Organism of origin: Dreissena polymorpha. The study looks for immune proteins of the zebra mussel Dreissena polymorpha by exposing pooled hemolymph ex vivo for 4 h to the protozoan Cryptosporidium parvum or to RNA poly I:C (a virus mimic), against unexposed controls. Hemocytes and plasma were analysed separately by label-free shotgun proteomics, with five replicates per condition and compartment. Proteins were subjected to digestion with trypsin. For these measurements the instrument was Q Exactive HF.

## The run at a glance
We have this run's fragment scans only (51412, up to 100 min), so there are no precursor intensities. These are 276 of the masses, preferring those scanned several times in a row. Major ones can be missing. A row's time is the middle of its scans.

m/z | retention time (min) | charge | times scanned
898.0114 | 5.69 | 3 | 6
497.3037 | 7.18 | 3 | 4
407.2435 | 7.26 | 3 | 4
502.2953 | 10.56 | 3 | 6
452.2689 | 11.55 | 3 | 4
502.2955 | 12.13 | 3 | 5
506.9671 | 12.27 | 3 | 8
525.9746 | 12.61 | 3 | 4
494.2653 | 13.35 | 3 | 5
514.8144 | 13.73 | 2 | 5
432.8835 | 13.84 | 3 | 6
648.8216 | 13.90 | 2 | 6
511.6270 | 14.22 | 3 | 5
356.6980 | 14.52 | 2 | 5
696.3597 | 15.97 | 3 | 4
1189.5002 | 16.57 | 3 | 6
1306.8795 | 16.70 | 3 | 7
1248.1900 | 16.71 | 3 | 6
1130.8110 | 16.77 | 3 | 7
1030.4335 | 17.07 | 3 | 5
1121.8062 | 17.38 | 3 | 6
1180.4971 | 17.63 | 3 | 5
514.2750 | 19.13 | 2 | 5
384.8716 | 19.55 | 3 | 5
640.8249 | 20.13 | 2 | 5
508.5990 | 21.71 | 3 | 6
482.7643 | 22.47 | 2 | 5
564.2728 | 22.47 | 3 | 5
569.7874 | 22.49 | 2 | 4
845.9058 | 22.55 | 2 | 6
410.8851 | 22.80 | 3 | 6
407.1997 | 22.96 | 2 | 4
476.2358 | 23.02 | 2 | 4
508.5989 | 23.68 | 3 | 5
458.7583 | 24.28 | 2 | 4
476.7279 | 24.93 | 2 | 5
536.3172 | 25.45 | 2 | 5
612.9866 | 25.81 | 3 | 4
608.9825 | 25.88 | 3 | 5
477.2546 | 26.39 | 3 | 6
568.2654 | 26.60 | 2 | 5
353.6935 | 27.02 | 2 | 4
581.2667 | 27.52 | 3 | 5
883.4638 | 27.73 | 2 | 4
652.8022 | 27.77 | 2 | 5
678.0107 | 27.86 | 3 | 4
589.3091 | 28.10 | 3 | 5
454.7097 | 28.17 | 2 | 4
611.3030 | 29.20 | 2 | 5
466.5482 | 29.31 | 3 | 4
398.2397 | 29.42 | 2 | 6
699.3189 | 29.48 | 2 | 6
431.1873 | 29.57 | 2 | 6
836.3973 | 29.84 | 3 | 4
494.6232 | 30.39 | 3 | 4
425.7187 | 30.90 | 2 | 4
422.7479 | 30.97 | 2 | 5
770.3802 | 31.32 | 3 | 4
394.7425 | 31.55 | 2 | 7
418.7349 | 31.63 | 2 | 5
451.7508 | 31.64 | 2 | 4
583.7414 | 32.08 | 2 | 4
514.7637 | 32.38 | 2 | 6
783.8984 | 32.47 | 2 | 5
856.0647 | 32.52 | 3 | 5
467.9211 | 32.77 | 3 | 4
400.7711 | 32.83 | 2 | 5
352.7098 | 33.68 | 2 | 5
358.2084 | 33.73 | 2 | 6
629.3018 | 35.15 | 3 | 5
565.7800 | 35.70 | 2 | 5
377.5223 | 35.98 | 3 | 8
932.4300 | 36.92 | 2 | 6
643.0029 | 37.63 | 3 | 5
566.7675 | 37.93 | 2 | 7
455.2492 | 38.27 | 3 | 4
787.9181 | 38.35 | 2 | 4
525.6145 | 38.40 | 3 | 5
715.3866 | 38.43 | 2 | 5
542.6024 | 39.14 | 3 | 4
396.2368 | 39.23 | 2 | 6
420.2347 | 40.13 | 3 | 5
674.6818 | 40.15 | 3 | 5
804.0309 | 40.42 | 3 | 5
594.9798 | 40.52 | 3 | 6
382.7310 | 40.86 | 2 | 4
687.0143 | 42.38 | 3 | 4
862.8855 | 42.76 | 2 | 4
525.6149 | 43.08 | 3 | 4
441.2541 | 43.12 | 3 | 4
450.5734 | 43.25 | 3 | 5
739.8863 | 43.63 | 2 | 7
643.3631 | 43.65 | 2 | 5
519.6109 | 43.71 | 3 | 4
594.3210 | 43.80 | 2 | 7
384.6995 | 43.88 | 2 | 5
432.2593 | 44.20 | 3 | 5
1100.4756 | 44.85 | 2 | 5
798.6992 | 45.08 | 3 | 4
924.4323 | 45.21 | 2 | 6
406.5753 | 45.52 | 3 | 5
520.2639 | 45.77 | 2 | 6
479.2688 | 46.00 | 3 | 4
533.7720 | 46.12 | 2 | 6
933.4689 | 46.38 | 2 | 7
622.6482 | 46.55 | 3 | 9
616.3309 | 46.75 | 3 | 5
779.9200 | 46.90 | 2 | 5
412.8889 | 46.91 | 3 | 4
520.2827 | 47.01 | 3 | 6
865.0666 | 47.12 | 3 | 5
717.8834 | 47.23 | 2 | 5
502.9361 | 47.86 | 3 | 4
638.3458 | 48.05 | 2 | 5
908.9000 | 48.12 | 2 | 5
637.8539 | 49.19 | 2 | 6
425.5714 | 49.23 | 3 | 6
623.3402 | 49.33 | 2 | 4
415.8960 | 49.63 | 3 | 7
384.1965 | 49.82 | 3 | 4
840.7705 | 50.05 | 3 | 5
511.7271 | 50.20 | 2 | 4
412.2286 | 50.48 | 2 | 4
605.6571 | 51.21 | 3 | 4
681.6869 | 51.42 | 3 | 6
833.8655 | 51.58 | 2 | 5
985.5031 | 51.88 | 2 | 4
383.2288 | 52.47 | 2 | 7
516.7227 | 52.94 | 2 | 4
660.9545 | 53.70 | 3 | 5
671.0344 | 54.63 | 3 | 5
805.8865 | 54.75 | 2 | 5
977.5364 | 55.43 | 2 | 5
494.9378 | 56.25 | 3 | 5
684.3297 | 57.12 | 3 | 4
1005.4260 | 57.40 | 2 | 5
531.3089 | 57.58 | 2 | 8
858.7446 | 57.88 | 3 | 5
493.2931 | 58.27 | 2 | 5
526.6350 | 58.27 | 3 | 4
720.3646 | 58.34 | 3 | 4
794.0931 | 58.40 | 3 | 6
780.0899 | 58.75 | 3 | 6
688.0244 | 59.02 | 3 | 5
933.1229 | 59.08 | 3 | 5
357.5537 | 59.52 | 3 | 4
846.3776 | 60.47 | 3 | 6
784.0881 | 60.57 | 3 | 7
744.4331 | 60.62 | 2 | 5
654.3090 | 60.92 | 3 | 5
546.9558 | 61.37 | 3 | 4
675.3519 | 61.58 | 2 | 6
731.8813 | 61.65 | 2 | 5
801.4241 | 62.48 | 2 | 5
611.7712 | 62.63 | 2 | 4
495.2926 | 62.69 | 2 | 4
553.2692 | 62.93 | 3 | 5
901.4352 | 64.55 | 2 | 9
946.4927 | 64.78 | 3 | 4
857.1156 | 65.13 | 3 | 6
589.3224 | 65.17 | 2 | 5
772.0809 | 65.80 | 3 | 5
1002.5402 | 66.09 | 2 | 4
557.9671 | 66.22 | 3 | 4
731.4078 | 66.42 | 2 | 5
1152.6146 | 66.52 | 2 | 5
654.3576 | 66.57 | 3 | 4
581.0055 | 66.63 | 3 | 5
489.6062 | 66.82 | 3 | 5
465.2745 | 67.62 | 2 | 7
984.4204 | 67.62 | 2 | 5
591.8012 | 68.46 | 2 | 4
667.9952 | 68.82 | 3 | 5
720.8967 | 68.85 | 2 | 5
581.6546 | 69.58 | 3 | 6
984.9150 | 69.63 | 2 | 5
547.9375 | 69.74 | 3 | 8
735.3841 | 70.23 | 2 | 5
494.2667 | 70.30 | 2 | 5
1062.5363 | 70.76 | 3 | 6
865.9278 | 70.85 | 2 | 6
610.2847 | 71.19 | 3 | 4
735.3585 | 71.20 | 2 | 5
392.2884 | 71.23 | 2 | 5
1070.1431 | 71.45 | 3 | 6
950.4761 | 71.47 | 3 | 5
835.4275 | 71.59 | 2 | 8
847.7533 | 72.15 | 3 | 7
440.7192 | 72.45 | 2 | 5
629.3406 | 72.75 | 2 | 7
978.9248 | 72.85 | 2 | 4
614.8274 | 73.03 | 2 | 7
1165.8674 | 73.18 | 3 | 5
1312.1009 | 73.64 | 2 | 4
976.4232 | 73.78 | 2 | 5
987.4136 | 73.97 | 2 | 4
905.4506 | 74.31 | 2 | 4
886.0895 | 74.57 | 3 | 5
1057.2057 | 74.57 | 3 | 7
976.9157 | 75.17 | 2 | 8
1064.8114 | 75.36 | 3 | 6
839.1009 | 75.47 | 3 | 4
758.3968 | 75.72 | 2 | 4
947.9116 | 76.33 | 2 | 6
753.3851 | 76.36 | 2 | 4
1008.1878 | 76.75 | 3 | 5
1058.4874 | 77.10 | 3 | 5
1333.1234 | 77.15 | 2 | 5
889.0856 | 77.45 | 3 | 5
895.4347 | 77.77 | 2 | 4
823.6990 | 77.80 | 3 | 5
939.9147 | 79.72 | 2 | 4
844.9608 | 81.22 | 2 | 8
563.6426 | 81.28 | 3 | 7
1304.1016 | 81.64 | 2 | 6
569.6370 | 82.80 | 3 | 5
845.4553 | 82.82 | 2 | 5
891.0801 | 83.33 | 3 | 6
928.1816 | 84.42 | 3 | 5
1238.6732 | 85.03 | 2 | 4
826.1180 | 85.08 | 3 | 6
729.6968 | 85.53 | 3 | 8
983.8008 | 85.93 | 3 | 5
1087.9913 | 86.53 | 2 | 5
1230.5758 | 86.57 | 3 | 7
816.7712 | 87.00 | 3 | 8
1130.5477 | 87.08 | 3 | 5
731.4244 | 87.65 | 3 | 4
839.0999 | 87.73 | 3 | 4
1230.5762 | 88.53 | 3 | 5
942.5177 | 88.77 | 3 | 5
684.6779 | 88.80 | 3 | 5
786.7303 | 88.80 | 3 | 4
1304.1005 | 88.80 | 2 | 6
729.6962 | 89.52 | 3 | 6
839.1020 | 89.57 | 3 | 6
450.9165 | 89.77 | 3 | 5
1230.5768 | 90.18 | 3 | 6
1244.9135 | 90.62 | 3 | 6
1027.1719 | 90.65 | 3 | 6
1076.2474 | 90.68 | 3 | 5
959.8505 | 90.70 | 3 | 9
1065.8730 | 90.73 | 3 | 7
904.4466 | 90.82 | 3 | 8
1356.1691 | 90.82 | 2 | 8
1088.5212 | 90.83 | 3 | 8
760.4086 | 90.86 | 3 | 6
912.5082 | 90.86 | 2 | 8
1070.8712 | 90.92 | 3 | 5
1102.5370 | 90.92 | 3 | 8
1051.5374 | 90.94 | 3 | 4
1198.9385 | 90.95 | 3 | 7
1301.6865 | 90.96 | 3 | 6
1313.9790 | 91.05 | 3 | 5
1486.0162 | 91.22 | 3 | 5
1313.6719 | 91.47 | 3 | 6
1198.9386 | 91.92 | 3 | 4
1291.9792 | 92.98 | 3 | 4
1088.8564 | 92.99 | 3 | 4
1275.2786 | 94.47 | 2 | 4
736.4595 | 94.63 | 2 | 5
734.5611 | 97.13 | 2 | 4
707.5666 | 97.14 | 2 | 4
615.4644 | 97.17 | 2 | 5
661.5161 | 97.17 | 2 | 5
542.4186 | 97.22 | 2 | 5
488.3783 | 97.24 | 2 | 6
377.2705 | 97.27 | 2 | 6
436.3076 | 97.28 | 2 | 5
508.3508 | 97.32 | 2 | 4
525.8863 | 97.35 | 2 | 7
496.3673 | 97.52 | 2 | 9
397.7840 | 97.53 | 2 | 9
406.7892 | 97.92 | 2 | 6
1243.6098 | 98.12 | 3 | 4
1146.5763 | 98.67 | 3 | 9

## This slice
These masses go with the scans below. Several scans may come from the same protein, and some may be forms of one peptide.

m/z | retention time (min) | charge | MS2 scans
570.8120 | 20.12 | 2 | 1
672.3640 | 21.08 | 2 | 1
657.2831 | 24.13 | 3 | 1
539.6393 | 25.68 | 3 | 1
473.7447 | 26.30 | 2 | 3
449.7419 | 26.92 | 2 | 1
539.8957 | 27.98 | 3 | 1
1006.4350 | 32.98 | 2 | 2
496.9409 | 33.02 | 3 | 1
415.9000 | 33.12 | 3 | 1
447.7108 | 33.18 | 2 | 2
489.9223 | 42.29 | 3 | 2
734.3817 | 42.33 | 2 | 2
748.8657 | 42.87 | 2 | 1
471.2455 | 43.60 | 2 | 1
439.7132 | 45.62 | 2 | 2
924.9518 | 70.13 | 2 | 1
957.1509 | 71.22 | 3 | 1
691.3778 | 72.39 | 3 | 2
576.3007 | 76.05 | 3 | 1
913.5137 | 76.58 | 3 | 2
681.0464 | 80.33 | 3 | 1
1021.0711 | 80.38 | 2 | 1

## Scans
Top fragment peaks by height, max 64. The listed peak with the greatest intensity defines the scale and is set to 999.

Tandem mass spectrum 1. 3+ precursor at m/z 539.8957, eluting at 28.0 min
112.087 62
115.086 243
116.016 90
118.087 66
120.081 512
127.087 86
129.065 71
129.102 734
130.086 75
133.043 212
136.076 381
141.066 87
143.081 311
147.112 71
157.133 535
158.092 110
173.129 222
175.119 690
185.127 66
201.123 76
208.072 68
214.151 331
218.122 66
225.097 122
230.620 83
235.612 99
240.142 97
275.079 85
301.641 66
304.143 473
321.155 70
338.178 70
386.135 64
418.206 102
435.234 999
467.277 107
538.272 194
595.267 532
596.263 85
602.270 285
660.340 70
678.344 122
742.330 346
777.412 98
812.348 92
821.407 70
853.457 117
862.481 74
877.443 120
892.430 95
Marked peaks: 175.119 y1; 338.178 y2; 435.234 y3; 218.122 y3 2+; 595.267 y4; 742.330 y5; 304.143 b2; 602.270 b5; 301.641 b5 2+; 158.092 y1-NH3; 321.155 y2-NH3; 418.206 y3-NH3; 235.612 b4-H2O 2+; 538.272 b5-CH4SO; 812.348 b7-CH4SO; 275.079 int. NC(cam); 112.087 imm(R-NH3); 120.081 imm(F); 133.043 imm(C(cam)); 136.076 imm(Y)
Putative IDs:
1. RM(ox)PSNC(cam)NFC(cam)PYR 99%
Source protein: VWFA domain-containing protein (DPMN_143807, A0A9D4JKC9)

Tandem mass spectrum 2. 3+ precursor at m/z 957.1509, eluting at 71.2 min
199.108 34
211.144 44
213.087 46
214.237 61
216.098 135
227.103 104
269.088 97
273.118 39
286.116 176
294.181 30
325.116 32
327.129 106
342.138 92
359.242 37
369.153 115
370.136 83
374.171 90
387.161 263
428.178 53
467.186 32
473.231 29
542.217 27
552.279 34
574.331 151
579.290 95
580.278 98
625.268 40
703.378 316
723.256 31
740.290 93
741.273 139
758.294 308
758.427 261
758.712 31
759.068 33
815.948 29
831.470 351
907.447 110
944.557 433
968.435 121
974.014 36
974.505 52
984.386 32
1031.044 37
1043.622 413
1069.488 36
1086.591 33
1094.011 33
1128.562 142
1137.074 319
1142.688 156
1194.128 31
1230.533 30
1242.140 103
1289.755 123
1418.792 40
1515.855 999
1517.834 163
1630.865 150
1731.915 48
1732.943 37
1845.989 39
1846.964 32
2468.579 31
Marked peaks: 359.242 y3; 574.331 y5; 703.378 y6; 831.470 y7; 944.557 y8; 1043.622 y9; 1142.688 y10; 1289.755 y11; 1418.792 y12; 1515.855 y13; 758.427 y13 2+; 1630.865 y14; 815.948 y14 2+; 1731.915 y15; 1845.989 y16; 974.014 y17 2+; 1031.044 y18 2+; 1137.074 y20 2+; 1242.140 y22 2+; 286.116 b3; 387.161 b4; 1128.562 y20-NH3 2+; 269.088 b3-NH3; 369.153 b4-H2O; 370.136 b4-NH3; 467.186 b5-NH3; 579.290 b6-H2O; 580.278 b6-NH3; 199.108 int. TP; 211.144 int. PL; 213.087 int. PD; 216.098 int. NT; 227.103 int. PE; 273.118 int. GNT; 327.129 int. PDN; 374.171 int. PEF; 428.178 int. PDNT; 542.217 int. PDNTN
Putative IDs:
1. NGNTPLPDNTNTDPEFVVLKETNAIR 99%
Source protein: VWFA domain-containing protein (DPMN_143807, A0A9D4JKC9)

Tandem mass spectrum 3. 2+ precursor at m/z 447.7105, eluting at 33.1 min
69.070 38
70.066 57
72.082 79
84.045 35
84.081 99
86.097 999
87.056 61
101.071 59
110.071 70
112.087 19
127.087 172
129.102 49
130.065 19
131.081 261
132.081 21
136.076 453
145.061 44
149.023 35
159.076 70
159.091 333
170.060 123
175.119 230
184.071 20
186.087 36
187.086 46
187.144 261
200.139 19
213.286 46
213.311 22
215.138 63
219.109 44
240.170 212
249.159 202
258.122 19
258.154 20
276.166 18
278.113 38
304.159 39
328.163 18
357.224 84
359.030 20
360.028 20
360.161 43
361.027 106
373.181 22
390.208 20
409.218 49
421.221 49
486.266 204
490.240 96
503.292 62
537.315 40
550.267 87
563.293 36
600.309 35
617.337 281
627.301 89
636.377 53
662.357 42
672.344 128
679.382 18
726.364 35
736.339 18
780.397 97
Marked peaks: 175.119 y1; 421.221 y3; 550.267 y4; 736.339 y5; 159.076 b2; 258.154 y2-CH4SO; 357.224 y3-CH4SO; 486.266 y4-CH4SO; 672.344 y5-CH4SO; 360.161 y5-NH3 2+; 131.081 a2; 72.082 imm(V); 84.045 imm(E-H2O); 112.087 imm(R-NH3); 159.091 imm(W)
Putative IDs:
1. SAWEVM(ox)R 95%
Source protein: VWFA domain-containing protein (DPMN_143807, A0A9D4JKC9)
Probable co-eluting peptide: IYNLNTR, 2+, precursor 447.25. Ions: 276.166 y2; 390.208 y3; 503.292 y4; 617.337 y5; 780.397 y6

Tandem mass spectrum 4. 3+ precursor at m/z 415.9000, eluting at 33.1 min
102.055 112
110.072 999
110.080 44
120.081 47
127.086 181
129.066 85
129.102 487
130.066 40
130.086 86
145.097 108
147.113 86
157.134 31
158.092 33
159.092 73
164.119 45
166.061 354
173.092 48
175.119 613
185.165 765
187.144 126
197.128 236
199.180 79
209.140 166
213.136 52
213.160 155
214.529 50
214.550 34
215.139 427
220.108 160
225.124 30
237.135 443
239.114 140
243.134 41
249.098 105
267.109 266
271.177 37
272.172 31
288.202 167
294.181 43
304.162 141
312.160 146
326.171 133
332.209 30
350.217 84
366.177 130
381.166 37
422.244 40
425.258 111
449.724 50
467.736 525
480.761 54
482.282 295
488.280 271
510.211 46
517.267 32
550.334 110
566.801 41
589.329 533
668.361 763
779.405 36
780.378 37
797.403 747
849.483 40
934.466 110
Marked peaks: 175.119 y1; 288.202 y2; 425.258 y3; 213.136 y3 2+; 482.282 y4; 668.361 y5; 797.403 y6; 934.466 y7; 467.736 y7 2+; 312.160 y7 3+; 517.267 y8 2+; 213.160 b2; 158.092 y1-NH3; 271.177 y2-NH3; 326.171 y5-NH3 2+; 779.405 y6-H2O; 780.378 y6-NH3; 185.165 a2; 209.140 int. VH-CO; 237.135 int. VH; 239.114 int. HE-CO; 249.098 int. HE-H2O; 267.109 int. HE; 350.217 int. IVH; 366.177 int. VHE; 381.166 int. WGH; 510.211 int. HEWG; 102.055 imm(E); 110.072 imm(H); 159.092 imm(W)
Putative IDs:
1. VIVHEWGHLR 99%
Source protein: VWFA domain-containing protein (DPMN_143807, A0A9D4JKC9)

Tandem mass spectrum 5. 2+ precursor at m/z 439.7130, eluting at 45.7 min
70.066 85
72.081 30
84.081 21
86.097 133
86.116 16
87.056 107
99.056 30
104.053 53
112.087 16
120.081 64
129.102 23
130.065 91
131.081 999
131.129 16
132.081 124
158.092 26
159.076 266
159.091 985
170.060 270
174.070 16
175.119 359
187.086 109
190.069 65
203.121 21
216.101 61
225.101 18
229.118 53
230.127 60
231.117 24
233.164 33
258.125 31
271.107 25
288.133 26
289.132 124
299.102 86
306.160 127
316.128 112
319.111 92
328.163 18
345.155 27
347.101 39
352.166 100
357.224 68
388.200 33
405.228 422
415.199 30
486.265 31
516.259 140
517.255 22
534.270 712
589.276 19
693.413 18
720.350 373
Relative to scan 3, the neutral mass is about 16.00 Da lighter. Recurring here: scan 3's b2 and y1. Moved by the same mass: that scan's y3 to 405.228, y4 to 534.270, y5 to 720.350.
Marked peaks: 175.119 y1; 306.160 y2; 405.228 y3; 534.270 y4; 720.350 y5; 159.076 b2; 345.155 b3; 158.092 y1-NH3; 289.132 y2-NH3; 388.200 y3-NH3; 516.259 y4-H2O; 352.166 y5-NH3 2+; 131.081 a2; 203.121 int. VM-CO; 229.118 int. EV; 230.127 int. AW-CO; 231.117 int. VM; 258.125 int. AW; 288.133 int. WE-CO; 316.128 int. WE; 415.199 int. WEV; 72.081 imm(V); 104.053 imm(M); 112.087 imm(R-NH3); 159.091 imm(W)
Putative IDs:
1. SAWEVMR 98%
Source protein: VWFA domain-containing protein (DPMN_143807, A0A9D4JKC9)

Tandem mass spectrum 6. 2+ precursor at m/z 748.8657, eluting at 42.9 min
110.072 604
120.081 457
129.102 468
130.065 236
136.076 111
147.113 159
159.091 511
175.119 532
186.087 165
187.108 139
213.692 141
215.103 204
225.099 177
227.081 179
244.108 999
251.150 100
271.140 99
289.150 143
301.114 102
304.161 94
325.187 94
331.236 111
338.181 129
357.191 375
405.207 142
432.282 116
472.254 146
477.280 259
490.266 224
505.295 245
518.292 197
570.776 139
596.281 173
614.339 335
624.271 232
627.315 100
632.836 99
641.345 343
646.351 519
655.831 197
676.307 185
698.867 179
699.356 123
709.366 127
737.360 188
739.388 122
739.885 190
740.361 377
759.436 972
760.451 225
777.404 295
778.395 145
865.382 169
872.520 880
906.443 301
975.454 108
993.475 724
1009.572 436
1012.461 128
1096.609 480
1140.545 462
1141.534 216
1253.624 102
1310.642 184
Marked peaks: 147.113 y1; 477.280 y4; 614.339 y5; 777.404 y6; 906.443 y7; 993.475 y8; 1140.545 y9; 570.776 y9 2+; 1253.624 y10; 627.315 y10 2+; 1310.642 y11; 655.831 y11 2+; 244.108 b2; 357.191 b3; 129.102 y1-H2O; 975.454 y8-H2O; 865.382 b7-H2O; 740.361 precursor-NH3 2+; 225.099 int. HS; 110.072 imm(H); 120.081 imm(F); 136.076 imm(Y); 159.091 imm(W)
Putative IDs:
1. WGLFSEYHSSRK 99%
Source protein: VWFA domain-containing protein (DPMN_143807, A0A9D4JKC9)
Probable co-eluting peptide: VDGQSHLIQLTER, 2+, precursor 748.40. Ions: 175.119 y1; 215.103 b2; 304.161 y2; 405.207 y3; 518.292 y4; 624.271 b6; 646.351 y5; 737.360 b7; 759.436 y6; 872.520 y7; 1009.572 y8; 1096.609 y9

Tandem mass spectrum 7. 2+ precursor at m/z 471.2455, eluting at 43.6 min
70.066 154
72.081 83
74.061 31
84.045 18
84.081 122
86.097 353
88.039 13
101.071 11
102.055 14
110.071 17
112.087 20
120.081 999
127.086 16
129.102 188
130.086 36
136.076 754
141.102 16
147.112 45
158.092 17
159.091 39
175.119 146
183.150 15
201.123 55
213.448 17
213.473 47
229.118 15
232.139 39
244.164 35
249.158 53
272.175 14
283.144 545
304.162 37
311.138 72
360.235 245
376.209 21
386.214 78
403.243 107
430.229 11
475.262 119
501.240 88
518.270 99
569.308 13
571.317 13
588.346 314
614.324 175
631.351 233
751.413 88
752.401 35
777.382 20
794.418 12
Marked peaks: 175.119 y1; 232.139 y2; 403.243 y3; 518.270 y4; 631.351 y5; 794.418 y6; 311.138 b2; 158.092 y1-NH3; 386.214 y3-NH3; 501.240 y4-NH3; 614.324 y5-NH3; 777.382 y6-NH3; 283.144 a2; 201.123 int. LD-CO; 229.118 int. LD; 86.097 imm(L/I); 88.039 imm(D); 112.087 imm(R-NH3); 120.081 imm(F); 136.076 imm(Y)
Putative IDs:
1. FYLDK(carb)GR 85%
Source protein: VWFA domain-containing protein (DPMN_143807, A0A9D4JKC9)

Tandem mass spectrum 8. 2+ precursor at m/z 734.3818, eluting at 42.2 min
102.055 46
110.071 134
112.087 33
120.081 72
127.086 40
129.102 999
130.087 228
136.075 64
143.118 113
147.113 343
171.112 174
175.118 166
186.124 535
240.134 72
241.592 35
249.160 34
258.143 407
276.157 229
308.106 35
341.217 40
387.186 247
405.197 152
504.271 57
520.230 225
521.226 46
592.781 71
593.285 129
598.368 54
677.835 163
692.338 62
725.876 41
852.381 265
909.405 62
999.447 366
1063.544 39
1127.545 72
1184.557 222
Marked peaks: 147.113 y1; 276.157 y2; 405.197 y3; 504.271 y4; 692.338 y6; 852.381 y7; 999.447 y8; 1127.545 y9; 1184.557 y10; 592.781 y10 2+; 677.835 y12 2+; 171.112 b2; 341.217 b4; 1063.544 b10; 129.102 y1-H2O; 130.087 y1-NH3; 258.143 y2-H2O; 387.186 y3-H2O; 598.368 b6-H2O; 143.118 a2; 725.876 precursor-NH3 2+; 186.124 int. GK; 308.106 int. FC(cam); 102.055 imm(E); 120.081 imm(F)
Putative IDs:
1. IGIGKFC(cam)STVEEK 99%
Source protein: VWFA domain-containing protein (DPMN_143807, A0A9D4JKC9)

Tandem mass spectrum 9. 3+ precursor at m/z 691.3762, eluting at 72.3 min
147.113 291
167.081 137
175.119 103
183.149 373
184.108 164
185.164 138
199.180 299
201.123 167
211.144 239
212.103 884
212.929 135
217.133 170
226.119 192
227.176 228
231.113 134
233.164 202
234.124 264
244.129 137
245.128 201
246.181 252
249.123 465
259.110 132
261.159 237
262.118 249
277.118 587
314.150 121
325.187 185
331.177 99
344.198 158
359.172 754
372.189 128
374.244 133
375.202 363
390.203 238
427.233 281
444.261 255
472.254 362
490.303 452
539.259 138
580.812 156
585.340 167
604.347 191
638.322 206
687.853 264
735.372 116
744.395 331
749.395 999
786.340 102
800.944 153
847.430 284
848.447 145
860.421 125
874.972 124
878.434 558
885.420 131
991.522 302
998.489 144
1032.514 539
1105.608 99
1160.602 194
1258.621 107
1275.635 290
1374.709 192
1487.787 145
Marked peaks: 147.113 y1; 246.181 y2; 490.303 y4; 604.347 y5; 847.430 y7; 1032.514 y9; 1160.602 y10; 580.812 y10 2+; 1275.635 y11; 638.322 y11 2+; 1374.709 y12; 687.853 y12 2+; 1487.787 y13; 744.395 y13 2+; 800.944 y14 2+; 211.144 b2; 325.187 b3; 472.254 b4; 585.340 b5; 1258.621 y11-NH3; 183.149 a2; 444.261 a4; 344.198 int. PFV; 359.172 int. PNF; 374.244 int. FIL; 375.202 int. NFI
Putative IDs:
1. LPNFILVDKGQNENPFVK 99%
Source protein: VWFA domain-containing protein (DPMN_143807, A0A9D4JKC9)
Probable co-eluting peptide: EFLIEPISNYR, 2+, precursor 690.86. Ions: 175.119 y1; 277.118 b2; 390.203 b3; 539.259 y4; 749.395 y6; 878.434 y7; 991.522 y8

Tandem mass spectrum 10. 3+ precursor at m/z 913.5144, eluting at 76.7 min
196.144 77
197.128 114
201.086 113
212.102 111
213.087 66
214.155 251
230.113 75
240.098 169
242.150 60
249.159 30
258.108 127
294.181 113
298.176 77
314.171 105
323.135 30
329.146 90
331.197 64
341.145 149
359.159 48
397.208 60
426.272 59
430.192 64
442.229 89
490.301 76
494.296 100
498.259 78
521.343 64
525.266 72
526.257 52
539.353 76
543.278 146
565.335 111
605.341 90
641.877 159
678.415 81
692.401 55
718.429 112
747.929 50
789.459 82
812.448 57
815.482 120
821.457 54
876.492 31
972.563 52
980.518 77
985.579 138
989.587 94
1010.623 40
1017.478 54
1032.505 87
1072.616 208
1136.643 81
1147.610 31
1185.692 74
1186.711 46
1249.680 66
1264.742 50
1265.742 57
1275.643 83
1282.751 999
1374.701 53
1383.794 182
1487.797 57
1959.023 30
Compared with scan 9, the neutral mass is about 666.41 Da heavier. Shared peaks include that scan's y4, y9, y11, y12 and y13.
Marked peaks: 197.128 y3 2+; 490.301 y4; 1032.505 y9; 1275.643 y11; 1374.701 y12; 1487.797 y13; 1959.023 y17; 242.150 b2; 214.155 a2
Putative IDs:
1. QIPSIKLPNFILVDKGQNENPFVK 90%
Source protein: VWFA domain-containing protein (DPMN_143807, A0A9D4JKC9)
Probable co-eluting peptide: LAEQTPLSGLHIASLFK, 2+, precursor 913.01. Ions: 294.181 y2; 314.171 b3; 442.229 b4; 494.296 y4; 543.278 b5; 565.335 y5; 678.415 y6; 815.482 y7; 985.579 y9; 1072.616 y10; 1147.610 b11; 1185.692 y11; 1282.751 y12; 1383.794 y13

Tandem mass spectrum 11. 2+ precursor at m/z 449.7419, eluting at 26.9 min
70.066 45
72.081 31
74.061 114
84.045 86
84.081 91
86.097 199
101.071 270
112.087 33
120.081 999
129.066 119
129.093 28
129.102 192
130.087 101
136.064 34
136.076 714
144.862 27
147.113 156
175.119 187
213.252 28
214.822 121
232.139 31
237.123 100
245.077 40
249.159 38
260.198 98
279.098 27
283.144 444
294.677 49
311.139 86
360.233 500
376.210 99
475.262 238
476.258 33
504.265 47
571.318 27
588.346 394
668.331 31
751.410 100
Compared with scan 7, the neutral mass is about 43.01 Da lighter. The peaks in common include that scan's b2, y1 and y2. Shifted by that mass: that scan's y3 to 360.233, y4 to 475.262, y5 to 588.346, y6 to 751.410.
Marked peaks: 175.119 y1; 232.139 y2; 360.233 y3; 475.262 y4; 588.346 y5; 294.677 y5 2+; 751.410 y6; 376.210 y6 2+; 311.139 b2; 571.318 y5-NH3; 283.144 a2; 84.081 imm(K-NH3); 86.097 imm(L/I); 112.087 imm(R-NH3); 120.081 imm(F); 136.076 imm(Y)
Putative IDs:
1. FYLDKGR 99%
Source protein: VWFA domain-containing protein (DPMN_143807, A0A9D4JKC9)

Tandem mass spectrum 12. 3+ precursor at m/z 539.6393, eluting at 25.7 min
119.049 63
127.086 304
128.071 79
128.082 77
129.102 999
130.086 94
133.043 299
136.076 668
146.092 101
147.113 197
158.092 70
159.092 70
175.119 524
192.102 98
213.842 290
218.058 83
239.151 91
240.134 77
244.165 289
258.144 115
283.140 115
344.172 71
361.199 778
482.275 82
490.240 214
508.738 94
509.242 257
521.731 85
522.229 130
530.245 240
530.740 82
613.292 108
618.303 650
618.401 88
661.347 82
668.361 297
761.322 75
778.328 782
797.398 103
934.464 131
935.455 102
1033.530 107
Compared with scan 4, this peptide measures about 371.22 Da heavier. Shared peaks include scan 4's y1, y4, y5, y6 and y7.
Marked peaks: 175.119 y1; 482.275 y4; 668.361 y5; 797.398 y6; 934.464 y7; 1033.530 y8; 158.092 y1-NH3; 159.092 imm(W)
Putative IDs:
1. KDKVIVHEWGHLR 90%
Source protein: VWFA domain-containing protein (DPMN_143807, A0A9D4JKC9)

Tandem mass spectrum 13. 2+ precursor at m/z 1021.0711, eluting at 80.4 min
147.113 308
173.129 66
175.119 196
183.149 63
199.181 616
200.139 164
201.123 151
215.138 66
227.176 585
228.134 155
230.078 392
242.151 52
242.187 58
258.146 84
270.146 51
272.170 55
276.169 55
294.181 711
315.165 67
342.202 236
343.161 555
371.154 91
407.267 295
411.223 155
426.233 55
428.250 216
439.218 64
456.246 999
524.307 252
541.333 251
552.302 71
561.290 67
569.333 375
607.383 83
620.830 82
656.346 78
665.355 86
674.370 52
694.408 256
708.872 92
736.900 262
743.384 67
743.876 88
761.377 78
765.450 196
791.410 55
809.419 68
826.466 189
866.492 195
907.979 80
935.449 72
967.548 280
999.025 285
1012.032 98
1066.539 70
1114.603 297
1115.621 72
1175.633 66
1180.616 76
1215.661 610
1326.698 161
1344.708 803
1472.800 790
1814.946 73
Marked peaks: 147.113 y1; 294.181 y2; 407.267 y3; 607.383 y5; 694.408 y6; 765.450 y7; 866.492 y8; 967.548 y9; 1114.603 y10; 1215.661 y11; 1344.708 y12; 1472.800 y13; 736.900 y13 2+; 1814.946 y16; 907.979 y16 2+; 227.176 b2; 342.202 b3; 456.246 b4; 569.333 b5; 826.466 b7; 1175.633 b10; 674.370 b12 2+; 276.169 y2-H2O; 1326.698 y12-H2O; 439.218 b4-NH3; 552.302 b5-NH3; 665.355 b12-H2O 2+; 708.872 b13-H2O 2+; 809.419 b15-NH3 2+; 199.181 a2; 428.250 a4; 541.333 a5; 173.129 int. SL-CO; 200.139 int. NI-CO; 201.123 int. SL; 228.134 int. NI; 230.078 int. DN; 242.187 int. IK; 258.146 int. KE; 343.161 int. IDN
Putative IDs:
1. IIDNIKETFTTASSLLFK 99%
Source protein: VWFA domain-containing protein (DPMN_143807, A0A9D4JKC9)

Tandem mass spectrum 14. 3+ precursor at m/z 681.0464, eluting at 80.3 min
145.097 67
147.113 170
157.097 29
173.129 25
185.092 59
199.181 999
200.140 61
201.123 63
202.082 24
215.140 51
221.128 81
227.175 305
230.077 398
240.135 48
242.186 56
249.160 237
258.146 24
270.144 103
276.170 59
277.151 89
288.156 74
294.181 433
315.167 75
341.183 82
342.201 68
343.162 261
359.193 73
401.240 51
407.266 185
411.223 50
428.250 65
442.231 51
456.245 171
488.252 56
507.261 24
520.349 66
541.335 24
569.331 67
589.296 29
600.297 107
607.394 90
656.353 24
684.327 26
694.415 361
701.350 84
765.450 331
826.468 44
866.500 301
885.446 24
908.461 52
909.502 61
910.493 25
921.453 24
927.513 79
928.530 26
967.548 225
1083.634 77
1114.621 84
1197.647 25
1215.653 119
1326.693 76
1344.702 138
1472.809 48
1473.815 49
The same neutral mass as scan 13, at another charge and at about the same time. The peaks in common include scan 13's y6, y7, y8, y9, y10, y11, y12 and y13.
Marked peaks: 147.113 y1; 294.181 y2; 407.266 y3; 520.349 y4; 694.415 y6; 765.450 y7; 866.500 y8; 967.548 y9; 1114.621 y10; 1215.653 y11; 1344.702 y12; 1472.809 y13; 227.175 b2; 342.201 b3; 456.245 b4; 569.331 b5; 826.468 b7; 927.513 b8; 276.170 y2-H2O; 277.151 y2-NH3; 1197.647 y11-H2O; 1326.693 y12-H2O; 909.502 b8-H2O; 910.493 b8-NH3; 199.181 a2; 428.250 a4; 541.335 a5; 173.129 int. SL-CO; 201.123 int. SL; 202.082 int. DN-CO; 230.077 int. DN; 240.135 int. KE-H2O; 242.186 int. IK; 258.146 int. KE; 270.144 int. SSL-H2O; 288.156 int. SSL; 341.183 int. KET-H2O; 343.162 int. IDN; 359.193 int. KET; 401.240 int. SSLL; 1473.815 y13 iso1
Putative IDs:
1. IIDNIKETFTTASSLLFK 99%
Source protein: VWFA domain-containing protein (DPMN_143807, A0A9D4JKC9)

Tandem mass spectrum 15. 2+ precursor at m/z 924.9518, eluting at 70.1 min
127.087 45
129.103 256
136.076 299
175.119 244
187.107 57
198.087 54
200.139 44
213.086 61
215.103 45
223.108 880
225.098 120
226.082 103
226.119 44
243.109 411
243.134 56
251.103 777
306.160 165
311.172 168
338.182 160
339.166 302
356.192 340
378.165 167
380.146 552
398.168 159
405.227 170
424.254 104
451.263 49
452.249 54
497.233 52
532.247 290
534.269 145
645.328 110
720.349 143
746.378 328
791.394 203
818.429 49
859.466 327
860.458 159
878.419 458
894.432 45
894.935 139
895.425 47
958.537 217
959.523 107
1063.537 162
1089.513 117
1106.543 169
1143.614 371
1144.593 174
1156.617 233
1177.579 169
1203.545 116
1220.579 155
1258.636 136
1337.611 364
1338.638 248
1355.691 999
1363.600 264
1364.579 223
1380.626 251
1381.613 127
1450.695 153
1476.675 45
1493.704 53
Against scan 5, this peptide measures about 970.48 Da heavier. Shared peaks include that scan's y1, y2, y3, y4 and y5.
Marked peaks: 175.119 y1; 306.160 y2; 405.227 y3; 534.269 y4; 720.349 y5; 791.394 y6; 878.419 y7; 1106.543 y9; 1220.579 y10; 1380.626 y11; 1493.704 y12; 243.109 b2; 356.192 b3; 1089.513 y9-NH3; 1203.545 y10-NH3; 1363.600 y11-NH3; 1476.675 y12-NH3; 225.098 b2-H2O; 226.082 b2-NH3; 338.182 b3-H2O; 339.166 b3-NH3; 451.263 b4-H2O; 452.249 b4-NH3
Putative IDs:
1. QNLLC(cam)NGK(carb)SAWEVMR 90%
Source protein: VWFA domain-containing protein (DPMN_143807, A0A9D4JKC9)

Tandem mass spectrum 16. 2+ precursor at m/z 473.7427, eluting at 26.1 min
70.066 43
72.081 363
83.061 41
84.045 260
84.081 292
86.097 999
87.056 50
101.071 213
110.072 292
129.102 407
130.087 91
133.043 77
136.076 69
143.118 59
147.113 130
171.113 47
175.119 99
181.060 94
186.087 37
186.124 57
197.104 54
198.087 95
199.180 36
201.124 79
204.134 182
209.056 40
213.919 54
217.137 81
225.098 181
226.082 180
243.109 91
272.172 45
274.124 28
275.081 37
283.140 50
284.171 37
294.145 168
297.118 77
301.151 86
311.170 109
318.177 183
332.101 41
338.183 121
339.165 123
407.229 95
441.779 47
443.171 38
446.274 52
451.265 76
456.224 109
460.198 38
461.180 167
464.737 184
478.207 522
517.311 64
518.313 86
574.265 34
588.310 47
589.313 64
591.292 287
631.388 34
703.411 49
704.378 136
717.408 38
Against scan 15, this peptide measures about 902.42 Da lighter. Shared peaks include scan 15's b2. Moved by the same mass: that scan's y11 to 478.207 (y4 here), y12 to 591.292 (y5 here).
Marked peaks: 147.113 y1; 204.134 y2; 318.177 y3; 478.207 y4; 591.292 y5; 704.378 y6; 243.109 b2; 129.102 y1-H2O; 130.087 y1-NH3; 186.124 y2-H2O; 301.151 y3-NH3; 460.198 y4-H2O; 461.180 y4-NH3; 574.265 y5-NH3; 225.098 b2-H2O; 226.082 b2-NH3; 338.183 b3-H2O; 339.165 b3-NH3; 451.265 b4-H2O; 101.071 a1; 464.737 precursor-H2O 2+; 274.124 int. LC(cam); 275.081 int. C(cam)N; 332.101 int. C(cam)NG; 84.045 imm(Q-NH3); 84.081 imm(K-NH3); 86.097 imm(L/I); 87.056 imm(N); 133.043 imm(C(cam))
Putative IDs:
1. QNLLC(cam)NGK 99%
Source protein: VWFA domain-containing protein (DPMN_143807, A0A9D4JKC9)

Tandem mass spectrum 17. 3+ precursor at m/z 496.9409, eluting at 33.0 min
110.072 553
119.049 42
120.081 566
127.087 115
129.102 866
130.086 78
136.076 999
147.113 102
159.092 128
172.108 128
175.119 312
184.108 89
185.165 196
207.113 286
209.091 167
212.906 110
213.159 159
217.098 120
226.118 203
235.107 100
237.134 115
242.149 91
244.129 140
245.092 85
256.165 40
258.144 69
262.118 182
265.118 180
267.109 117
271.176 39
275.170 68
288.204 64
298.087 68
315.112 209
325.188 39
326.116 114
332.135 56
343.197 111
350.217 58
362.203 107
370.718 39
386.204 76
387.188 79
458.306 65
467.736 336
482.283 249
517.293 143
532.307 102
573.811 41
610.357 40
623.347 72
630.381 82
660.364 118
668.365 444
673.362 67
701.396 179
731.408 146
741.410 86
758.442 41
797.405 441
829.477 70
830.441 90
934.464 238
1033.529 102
Relative to scan 12, the neutral mass is about 128.10 Da lighter. Recurring here: that scan's y1, y4, y5, y6, y7 and y8.
Marked peaks: 175.119 y1; 288.204 y2; 482.283 y4; 668.365 y5; 797.405 y6; 934.464 y7; 467.736 y7 2+; 1033.529 y8; 573.811 y9 2+; 623.347 y10 2+; 244.129 b2; 343.197 b3; 271.176 y2-NH3; 226.118 b2-H2O; 325.188 b3-H2O; 350.217 int. IVH; 110.072 imm(H); 159.092 imm(W)
Putative IDs:
1. DKVIVHEWGHLR 99%
Source protein: VWFA domain-containing protein (DPMN_143807, A0A9D4JKC9)

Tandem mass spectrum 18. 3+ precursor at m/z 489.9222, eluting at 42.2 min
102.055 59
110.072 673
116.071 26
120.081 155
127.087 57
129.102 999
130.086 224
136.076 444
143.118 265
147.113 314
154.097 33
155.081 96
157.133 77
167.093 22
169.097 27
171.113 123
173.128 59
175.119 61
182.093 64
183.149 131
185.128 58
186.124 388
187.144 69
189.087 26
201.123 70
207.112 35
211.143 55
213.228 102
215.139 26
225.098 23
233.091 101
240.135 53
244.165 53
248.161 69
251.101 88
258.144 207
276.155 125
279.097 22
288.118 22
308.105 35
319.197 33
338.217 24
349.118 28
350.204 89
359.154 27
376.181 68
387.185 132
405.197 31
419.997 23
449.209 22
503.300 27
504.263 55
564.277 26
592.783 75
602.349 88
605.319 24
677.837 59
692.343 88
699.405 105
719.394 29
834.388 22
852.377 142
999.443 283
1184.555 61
Same neutral mass as scan 8, in a different charge state and at about the same time. The peaks in common include that scan's y3, y4, y6, y7, y8, y10, y10 2+ and y12 2+.
Marked peaks: 147.113 y1; 276.155 y2; 405.197 y3; 504.263 y4; 605.319 y5; 692.343 y6; 852.377 y7; 999.443 y8; 564.277 y9 2+; 1184.555 y10; 592.783 y10 2+; 677.837 y12 2+; 171.113 b2; 129.102 y1-H2O; 130.086 y1-NH3; 258.144 y2-H2O; 387.185 y3-H2O; 143.118 a2; 349.118 int. C(cam)ST; 102.055 imm(E); 120.081 imm(F)
Putative IDs:
1. IGIGKFC(cam)STVEEK 99%
Source protein: VWFA domain-containing protein (DPMN_143807, A0A9D4JKC9)

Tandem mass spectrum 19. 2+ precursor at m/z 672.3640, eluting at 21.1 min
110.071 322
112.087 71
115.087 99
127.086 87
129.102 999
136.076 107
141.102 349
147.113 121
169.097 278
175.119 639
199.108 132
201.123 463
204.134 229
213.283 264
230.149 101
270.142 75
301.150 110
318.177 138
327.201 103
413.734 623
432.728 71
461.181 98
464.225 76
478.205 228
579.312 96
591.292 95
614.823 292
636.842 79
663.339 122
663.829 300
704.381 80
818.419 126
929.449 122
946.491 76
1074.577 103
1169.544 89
Compared with scan 16, the neutral mass is about 397.24 Da heavier. The peaks in common include scan 16's y1, y2, y3, y4, y5 and y6.
Marked peaks: 147.113 y1; 204.134 y2; 318.177 y3; 478.205 y4; 591.292 y5; 704.381 y6; 818.419 y7; 946.491 y8; 1074.577 y9; 636.842 y11 2+; 169.097 b2; 270.142 b3; 129.102 y1-H2O; 301.150 y3-NH3; 461.181 y4-NH3; 929.449 y8-NH3; 579.312 y10-H2O 2+; 141.102 a2; 327.201 int. PTK
Putative IDs:
1. APTKQNLLC(cam)NGK 90%
Source protein: VWFA domain-containing protein (DPMN_143807, A0A9D4JKC9)

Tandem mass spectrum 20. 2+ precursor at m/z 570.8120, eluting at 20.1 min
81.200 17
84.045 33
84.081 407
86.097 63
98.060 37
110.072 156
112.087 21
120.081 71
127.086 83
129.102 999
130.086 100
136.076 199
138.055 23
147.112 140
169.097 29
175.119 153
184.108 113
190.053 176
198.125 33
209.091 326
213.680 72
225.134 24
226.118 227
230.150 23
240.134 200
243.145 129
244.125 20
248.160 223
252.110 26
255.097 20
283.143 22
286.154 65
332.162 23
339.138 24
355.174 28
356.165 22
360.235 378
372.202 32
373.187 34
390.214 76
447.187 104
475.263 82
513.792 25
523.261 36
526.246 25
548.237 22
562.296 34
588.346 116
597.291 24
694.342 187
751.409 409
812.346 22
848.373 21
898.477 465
Compared with scan 11, this peptide measures about 242.14 Da heavier. The peaks in common include scan 11's y1, y3, y4, y5 and y6.
Marked peaks: 175.119 y1; 360.235 y3; 475.263 y4; 588.346 y5; 751.409 y6; 898.477 y7; 513.792 y8 2+; 243.145 b2; 390.214 b3; 225.134 b2-H2O; 226.118 b2-NH3; 372.202 b3-H2O; 373.187 b3-NH3; 562.296 precursor-NH3 2+; 84.081 imm(K-NH3); 86.097 imm(L/I); 112.087 imm(R-NH3); 120.081 imm(F); 136.076 imm(Y)
Putative IDs:
1. NKFYLDKGR 99%
Source protein: VWFA domain-containing protein (DPMN_143807, A0A9D4JKC9)

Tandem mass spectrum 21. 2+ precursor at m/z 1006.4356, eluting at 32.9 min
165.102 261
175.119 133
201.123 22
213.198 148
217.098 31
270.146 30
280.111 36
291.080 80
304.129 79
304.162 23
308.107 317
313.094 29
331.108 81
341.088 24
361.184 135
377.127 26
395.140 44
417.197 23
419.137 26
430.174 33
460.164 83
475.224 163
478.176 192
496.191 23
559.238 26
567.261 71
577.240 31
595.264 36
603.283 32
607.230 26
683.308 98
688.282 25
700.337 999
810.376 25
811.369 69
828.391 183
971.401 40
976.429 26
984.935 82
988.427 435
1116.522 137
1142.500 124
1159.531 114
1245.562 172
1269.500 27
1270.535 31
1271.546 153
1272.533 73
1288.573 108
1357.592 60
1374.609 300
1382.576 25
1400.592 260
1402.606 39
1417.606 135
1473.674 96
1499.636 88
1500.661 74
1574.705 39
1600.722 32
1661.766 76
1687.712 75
Marked peaks: 175.119 y1; 304.162 y2; 361.184 y3; 475.224 y4; 603.283 y5; 700.337 y6; 828.391 y7; 988.427 y8; 1159.531 y9; 1288.573 y10; 1417.606 y11; 308.107 b2; 395.140 b3; 496.191 b4; 683.308 y6-NH3; 811.369 y7-NH3; 971.401 y8-NH3; 1142.500 y9-NH3; 1271.546 y10-NH3; 1400.592 y11-NH3; 1600.722 y13-NH3; 377.127 b3-H2O; 478.176 b4-H2O; 577.240 b5-H2O; 280.111 a2; 201.123 int. TV; 417.197 int. STVE
Putative IDs:
1. FC(cam)STVEEK(carb)C(cam)QPQNGER 90%
Source protein: VWFA domain-containing protein (DPMN_143807, A0A9D4JKC9)

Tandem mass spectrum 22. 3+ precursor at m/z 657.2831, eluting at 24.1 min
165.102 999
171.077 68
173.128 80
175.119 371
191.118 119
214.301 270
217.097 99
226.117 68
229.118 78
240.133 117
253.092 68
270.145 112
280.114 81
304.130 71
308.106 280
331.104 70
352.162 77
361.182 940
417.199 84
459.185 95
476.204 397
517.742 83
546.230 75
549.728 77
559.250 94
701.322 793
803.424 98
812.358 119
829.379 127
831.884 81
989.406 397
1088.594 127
Relative to scan 21, the neutral mass is about 42.03 Da lighter. Shared peaks include that scan's b2, y1 and y3.
Marked peaks: 175.119 y1; 361.182 y3; 476.204 y4; 701.322 y6; 829.379 y7; 989.406 y8; 559.250 y9 2+; 308.106 b2; 459.185 y4-NH3; 812.358 y7-NH3; 280.114 a2; 226.117 int. QP; 229.118 int. VE; 417.199 int. STVE; 546.230 int. EKC(cam)Q
Putative IDs:
1. FC(cam)STVEEKC(cam)QPQN(deam)GER 98%
Source protein: VWFA domain-containing protein (DPMN_143807, A0A9D4JKC9)

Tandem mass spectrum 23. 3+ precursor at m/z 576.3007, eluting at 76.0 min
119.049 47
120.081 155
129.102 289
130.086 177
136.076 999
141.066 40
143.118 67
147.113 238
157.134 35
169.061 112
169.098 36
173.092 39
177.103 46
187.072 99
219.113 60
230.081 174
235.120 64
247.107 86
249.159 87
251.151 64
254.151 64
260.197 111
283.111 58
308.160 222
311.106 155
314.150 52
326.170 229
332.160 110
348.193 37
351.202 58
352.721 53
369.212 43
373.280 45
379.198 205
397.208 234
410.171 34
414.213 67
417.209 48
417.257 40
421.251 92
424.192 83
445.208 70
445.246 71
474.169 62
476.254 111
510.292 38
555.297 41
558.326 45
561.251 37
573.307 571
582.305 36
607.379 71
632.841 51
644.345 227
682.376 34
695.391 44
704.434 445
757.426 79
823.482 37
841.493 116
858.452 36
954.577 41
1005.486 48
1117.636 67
Marked peaks: 147.113 y1; 260.197 y2; 373.280 y3; 607.379 y5; 704.434 y6; 352.721 y6 2+; 841.493 y7; 421.251 y7 2+; 954.577 y8; 1117.636 y9; 632.841 y10 2+; 187.072 b2; 129.102 y1-H2O; 130.086 y1-NH3; 823.482 y7-H2O; 169.061 b2-H2O; 445.208 b4-H2O; 235.120 int. HP; 251.151 int. LH; 283.111 int. YM(ox)-CO; 311.106 int. YM(ox); 314.150 int. PSF-H2O; 332.160 int. PSF; 348.193 int. SFL; 414.213 int. YLH; 424.192 int. LYM(ox); 445.246 int. PSFL; 474.169 int. YM(ox)Y; 558.326 int. PSFLL; 561.251 int. M(ox)YLH; 120.081 imm(F); 136.076 imm(Y)
Putative IDs:
1. EGLYM(ox)YLHPSFLLK 99%
Source protein: VWFA domain-containing protein (DPMN_143807, A0A9D4JKC9)

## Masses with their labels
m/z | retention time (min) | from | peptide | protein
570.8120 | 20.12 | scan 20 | NKFYLDKGR | VWFA domain-containing protein (A0A9D4JKC9)
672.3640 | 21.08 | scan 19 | APTKQNLLC(cam)NGK | VWFA domain-containing protein (A0A9D4JKC9)
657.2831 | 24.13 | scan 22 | FC(cam)STVEEKC(cam)QPQN(deam)GER | VWFA domain-containing protein (A0A9D4JKC9)
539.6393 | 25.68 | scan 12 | KDKVIVHEWGHLR | VWFA domain-containing protein (A0A9D4JKC9)
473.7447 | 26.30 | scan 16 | QNLLC(cam)NGK | VWFA domain-containing protein (A0A9D4JKC9)
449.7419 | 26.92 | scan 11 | FYLDKGR | VWFA domain-containing protein (A0A9D4JKC9)
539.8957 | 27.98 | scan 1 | RM(ox)PSNC(cam)NFC(cam)PYR | VWFA domain-containing protein (A0A9D4JKC9)
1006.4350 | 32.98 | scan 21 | FC(cam)STVEEK(carb)C(cam)QPQNGER | VWFA domain-containing protein (A0A9D4JKC9)
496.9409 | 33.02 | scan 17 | DKVIVHEWGHLR | VWFA domain-containing protein (A0A9D4JKC9)
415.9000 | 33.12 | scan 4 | VIVHEWGHLR | VWFA domain-containing protein (A0A9D4JKC9)
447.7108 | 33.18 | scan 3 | SAWEVM(ox)R | VWFA domain-containing protein (A0A9D4JKC9)
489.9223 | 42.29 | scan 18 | IGIGKFC(cam)STVEEK | VWFA domain-containing protein (A0A9D4JKC9)
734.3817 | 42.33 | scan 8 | IGIGKFC(cam)STVEEK | VWFA domain-containing protein (A0A9D4JKC9)
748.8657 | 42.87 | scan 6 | WGLFSEYHSSRK | VWFA domain-containing protein (A0A9D4JKC9)
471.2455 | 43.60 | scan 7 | FYLDK(carb)GR | VWFA domain-containing protein (A0A9D4JKC9)
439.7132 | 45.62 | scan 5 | SAWEVMR | VWFA domain-containing protein (A0A9D4JKC9)
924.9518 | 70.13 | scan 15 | QNLLC(cam)NGK(carb)SAWEVMR | VWFA domain-containing protein (A0A9D4JKC9)
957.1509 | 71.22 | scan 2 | NGNTPLPDNTNTDPEFVVLKETNAIR | VWFA domain-containing protein (A0A9D4JKC9)
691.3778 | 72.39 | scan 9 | LPNFILVDKGQNENPFVK | VWFA domain-containing protein (A0A9D4JKC9)
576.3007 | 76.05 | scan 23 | EGLYM(ox)YLHPSFLLK | VWFA domain-containing protein (A0A9D4JKC9)
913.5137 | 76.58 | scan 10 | QIPSIKLPNFILVDKGQNENPFVK | VWFA domain-containing protein (A0A9D4JKC9)
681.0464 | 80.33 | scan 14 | IIDNIKETFTTASSLLFK | VWFA domain-containing protein (A0A9D4JKC9)
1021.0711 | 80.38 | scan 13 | IIDNIKETFTTASSLLFK | VWFA domain-containing protein (A0A9D4JKC9)

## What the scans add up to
- Scans 1, 2, 3, 4, 5, 6, 7, 8, 9, 10, 11, 12, 13, 14, 15, 16, 17, 18, 19, 20, 21, 22 and 23: 18 peptides of VWFA domain-containing protein (DPMN_143807, A0A9D4JKC9). These scans cover residues 43-60, 87-110, 117-130, 139-172, 186-218, 256-274 and 281-306 of its 908 residues.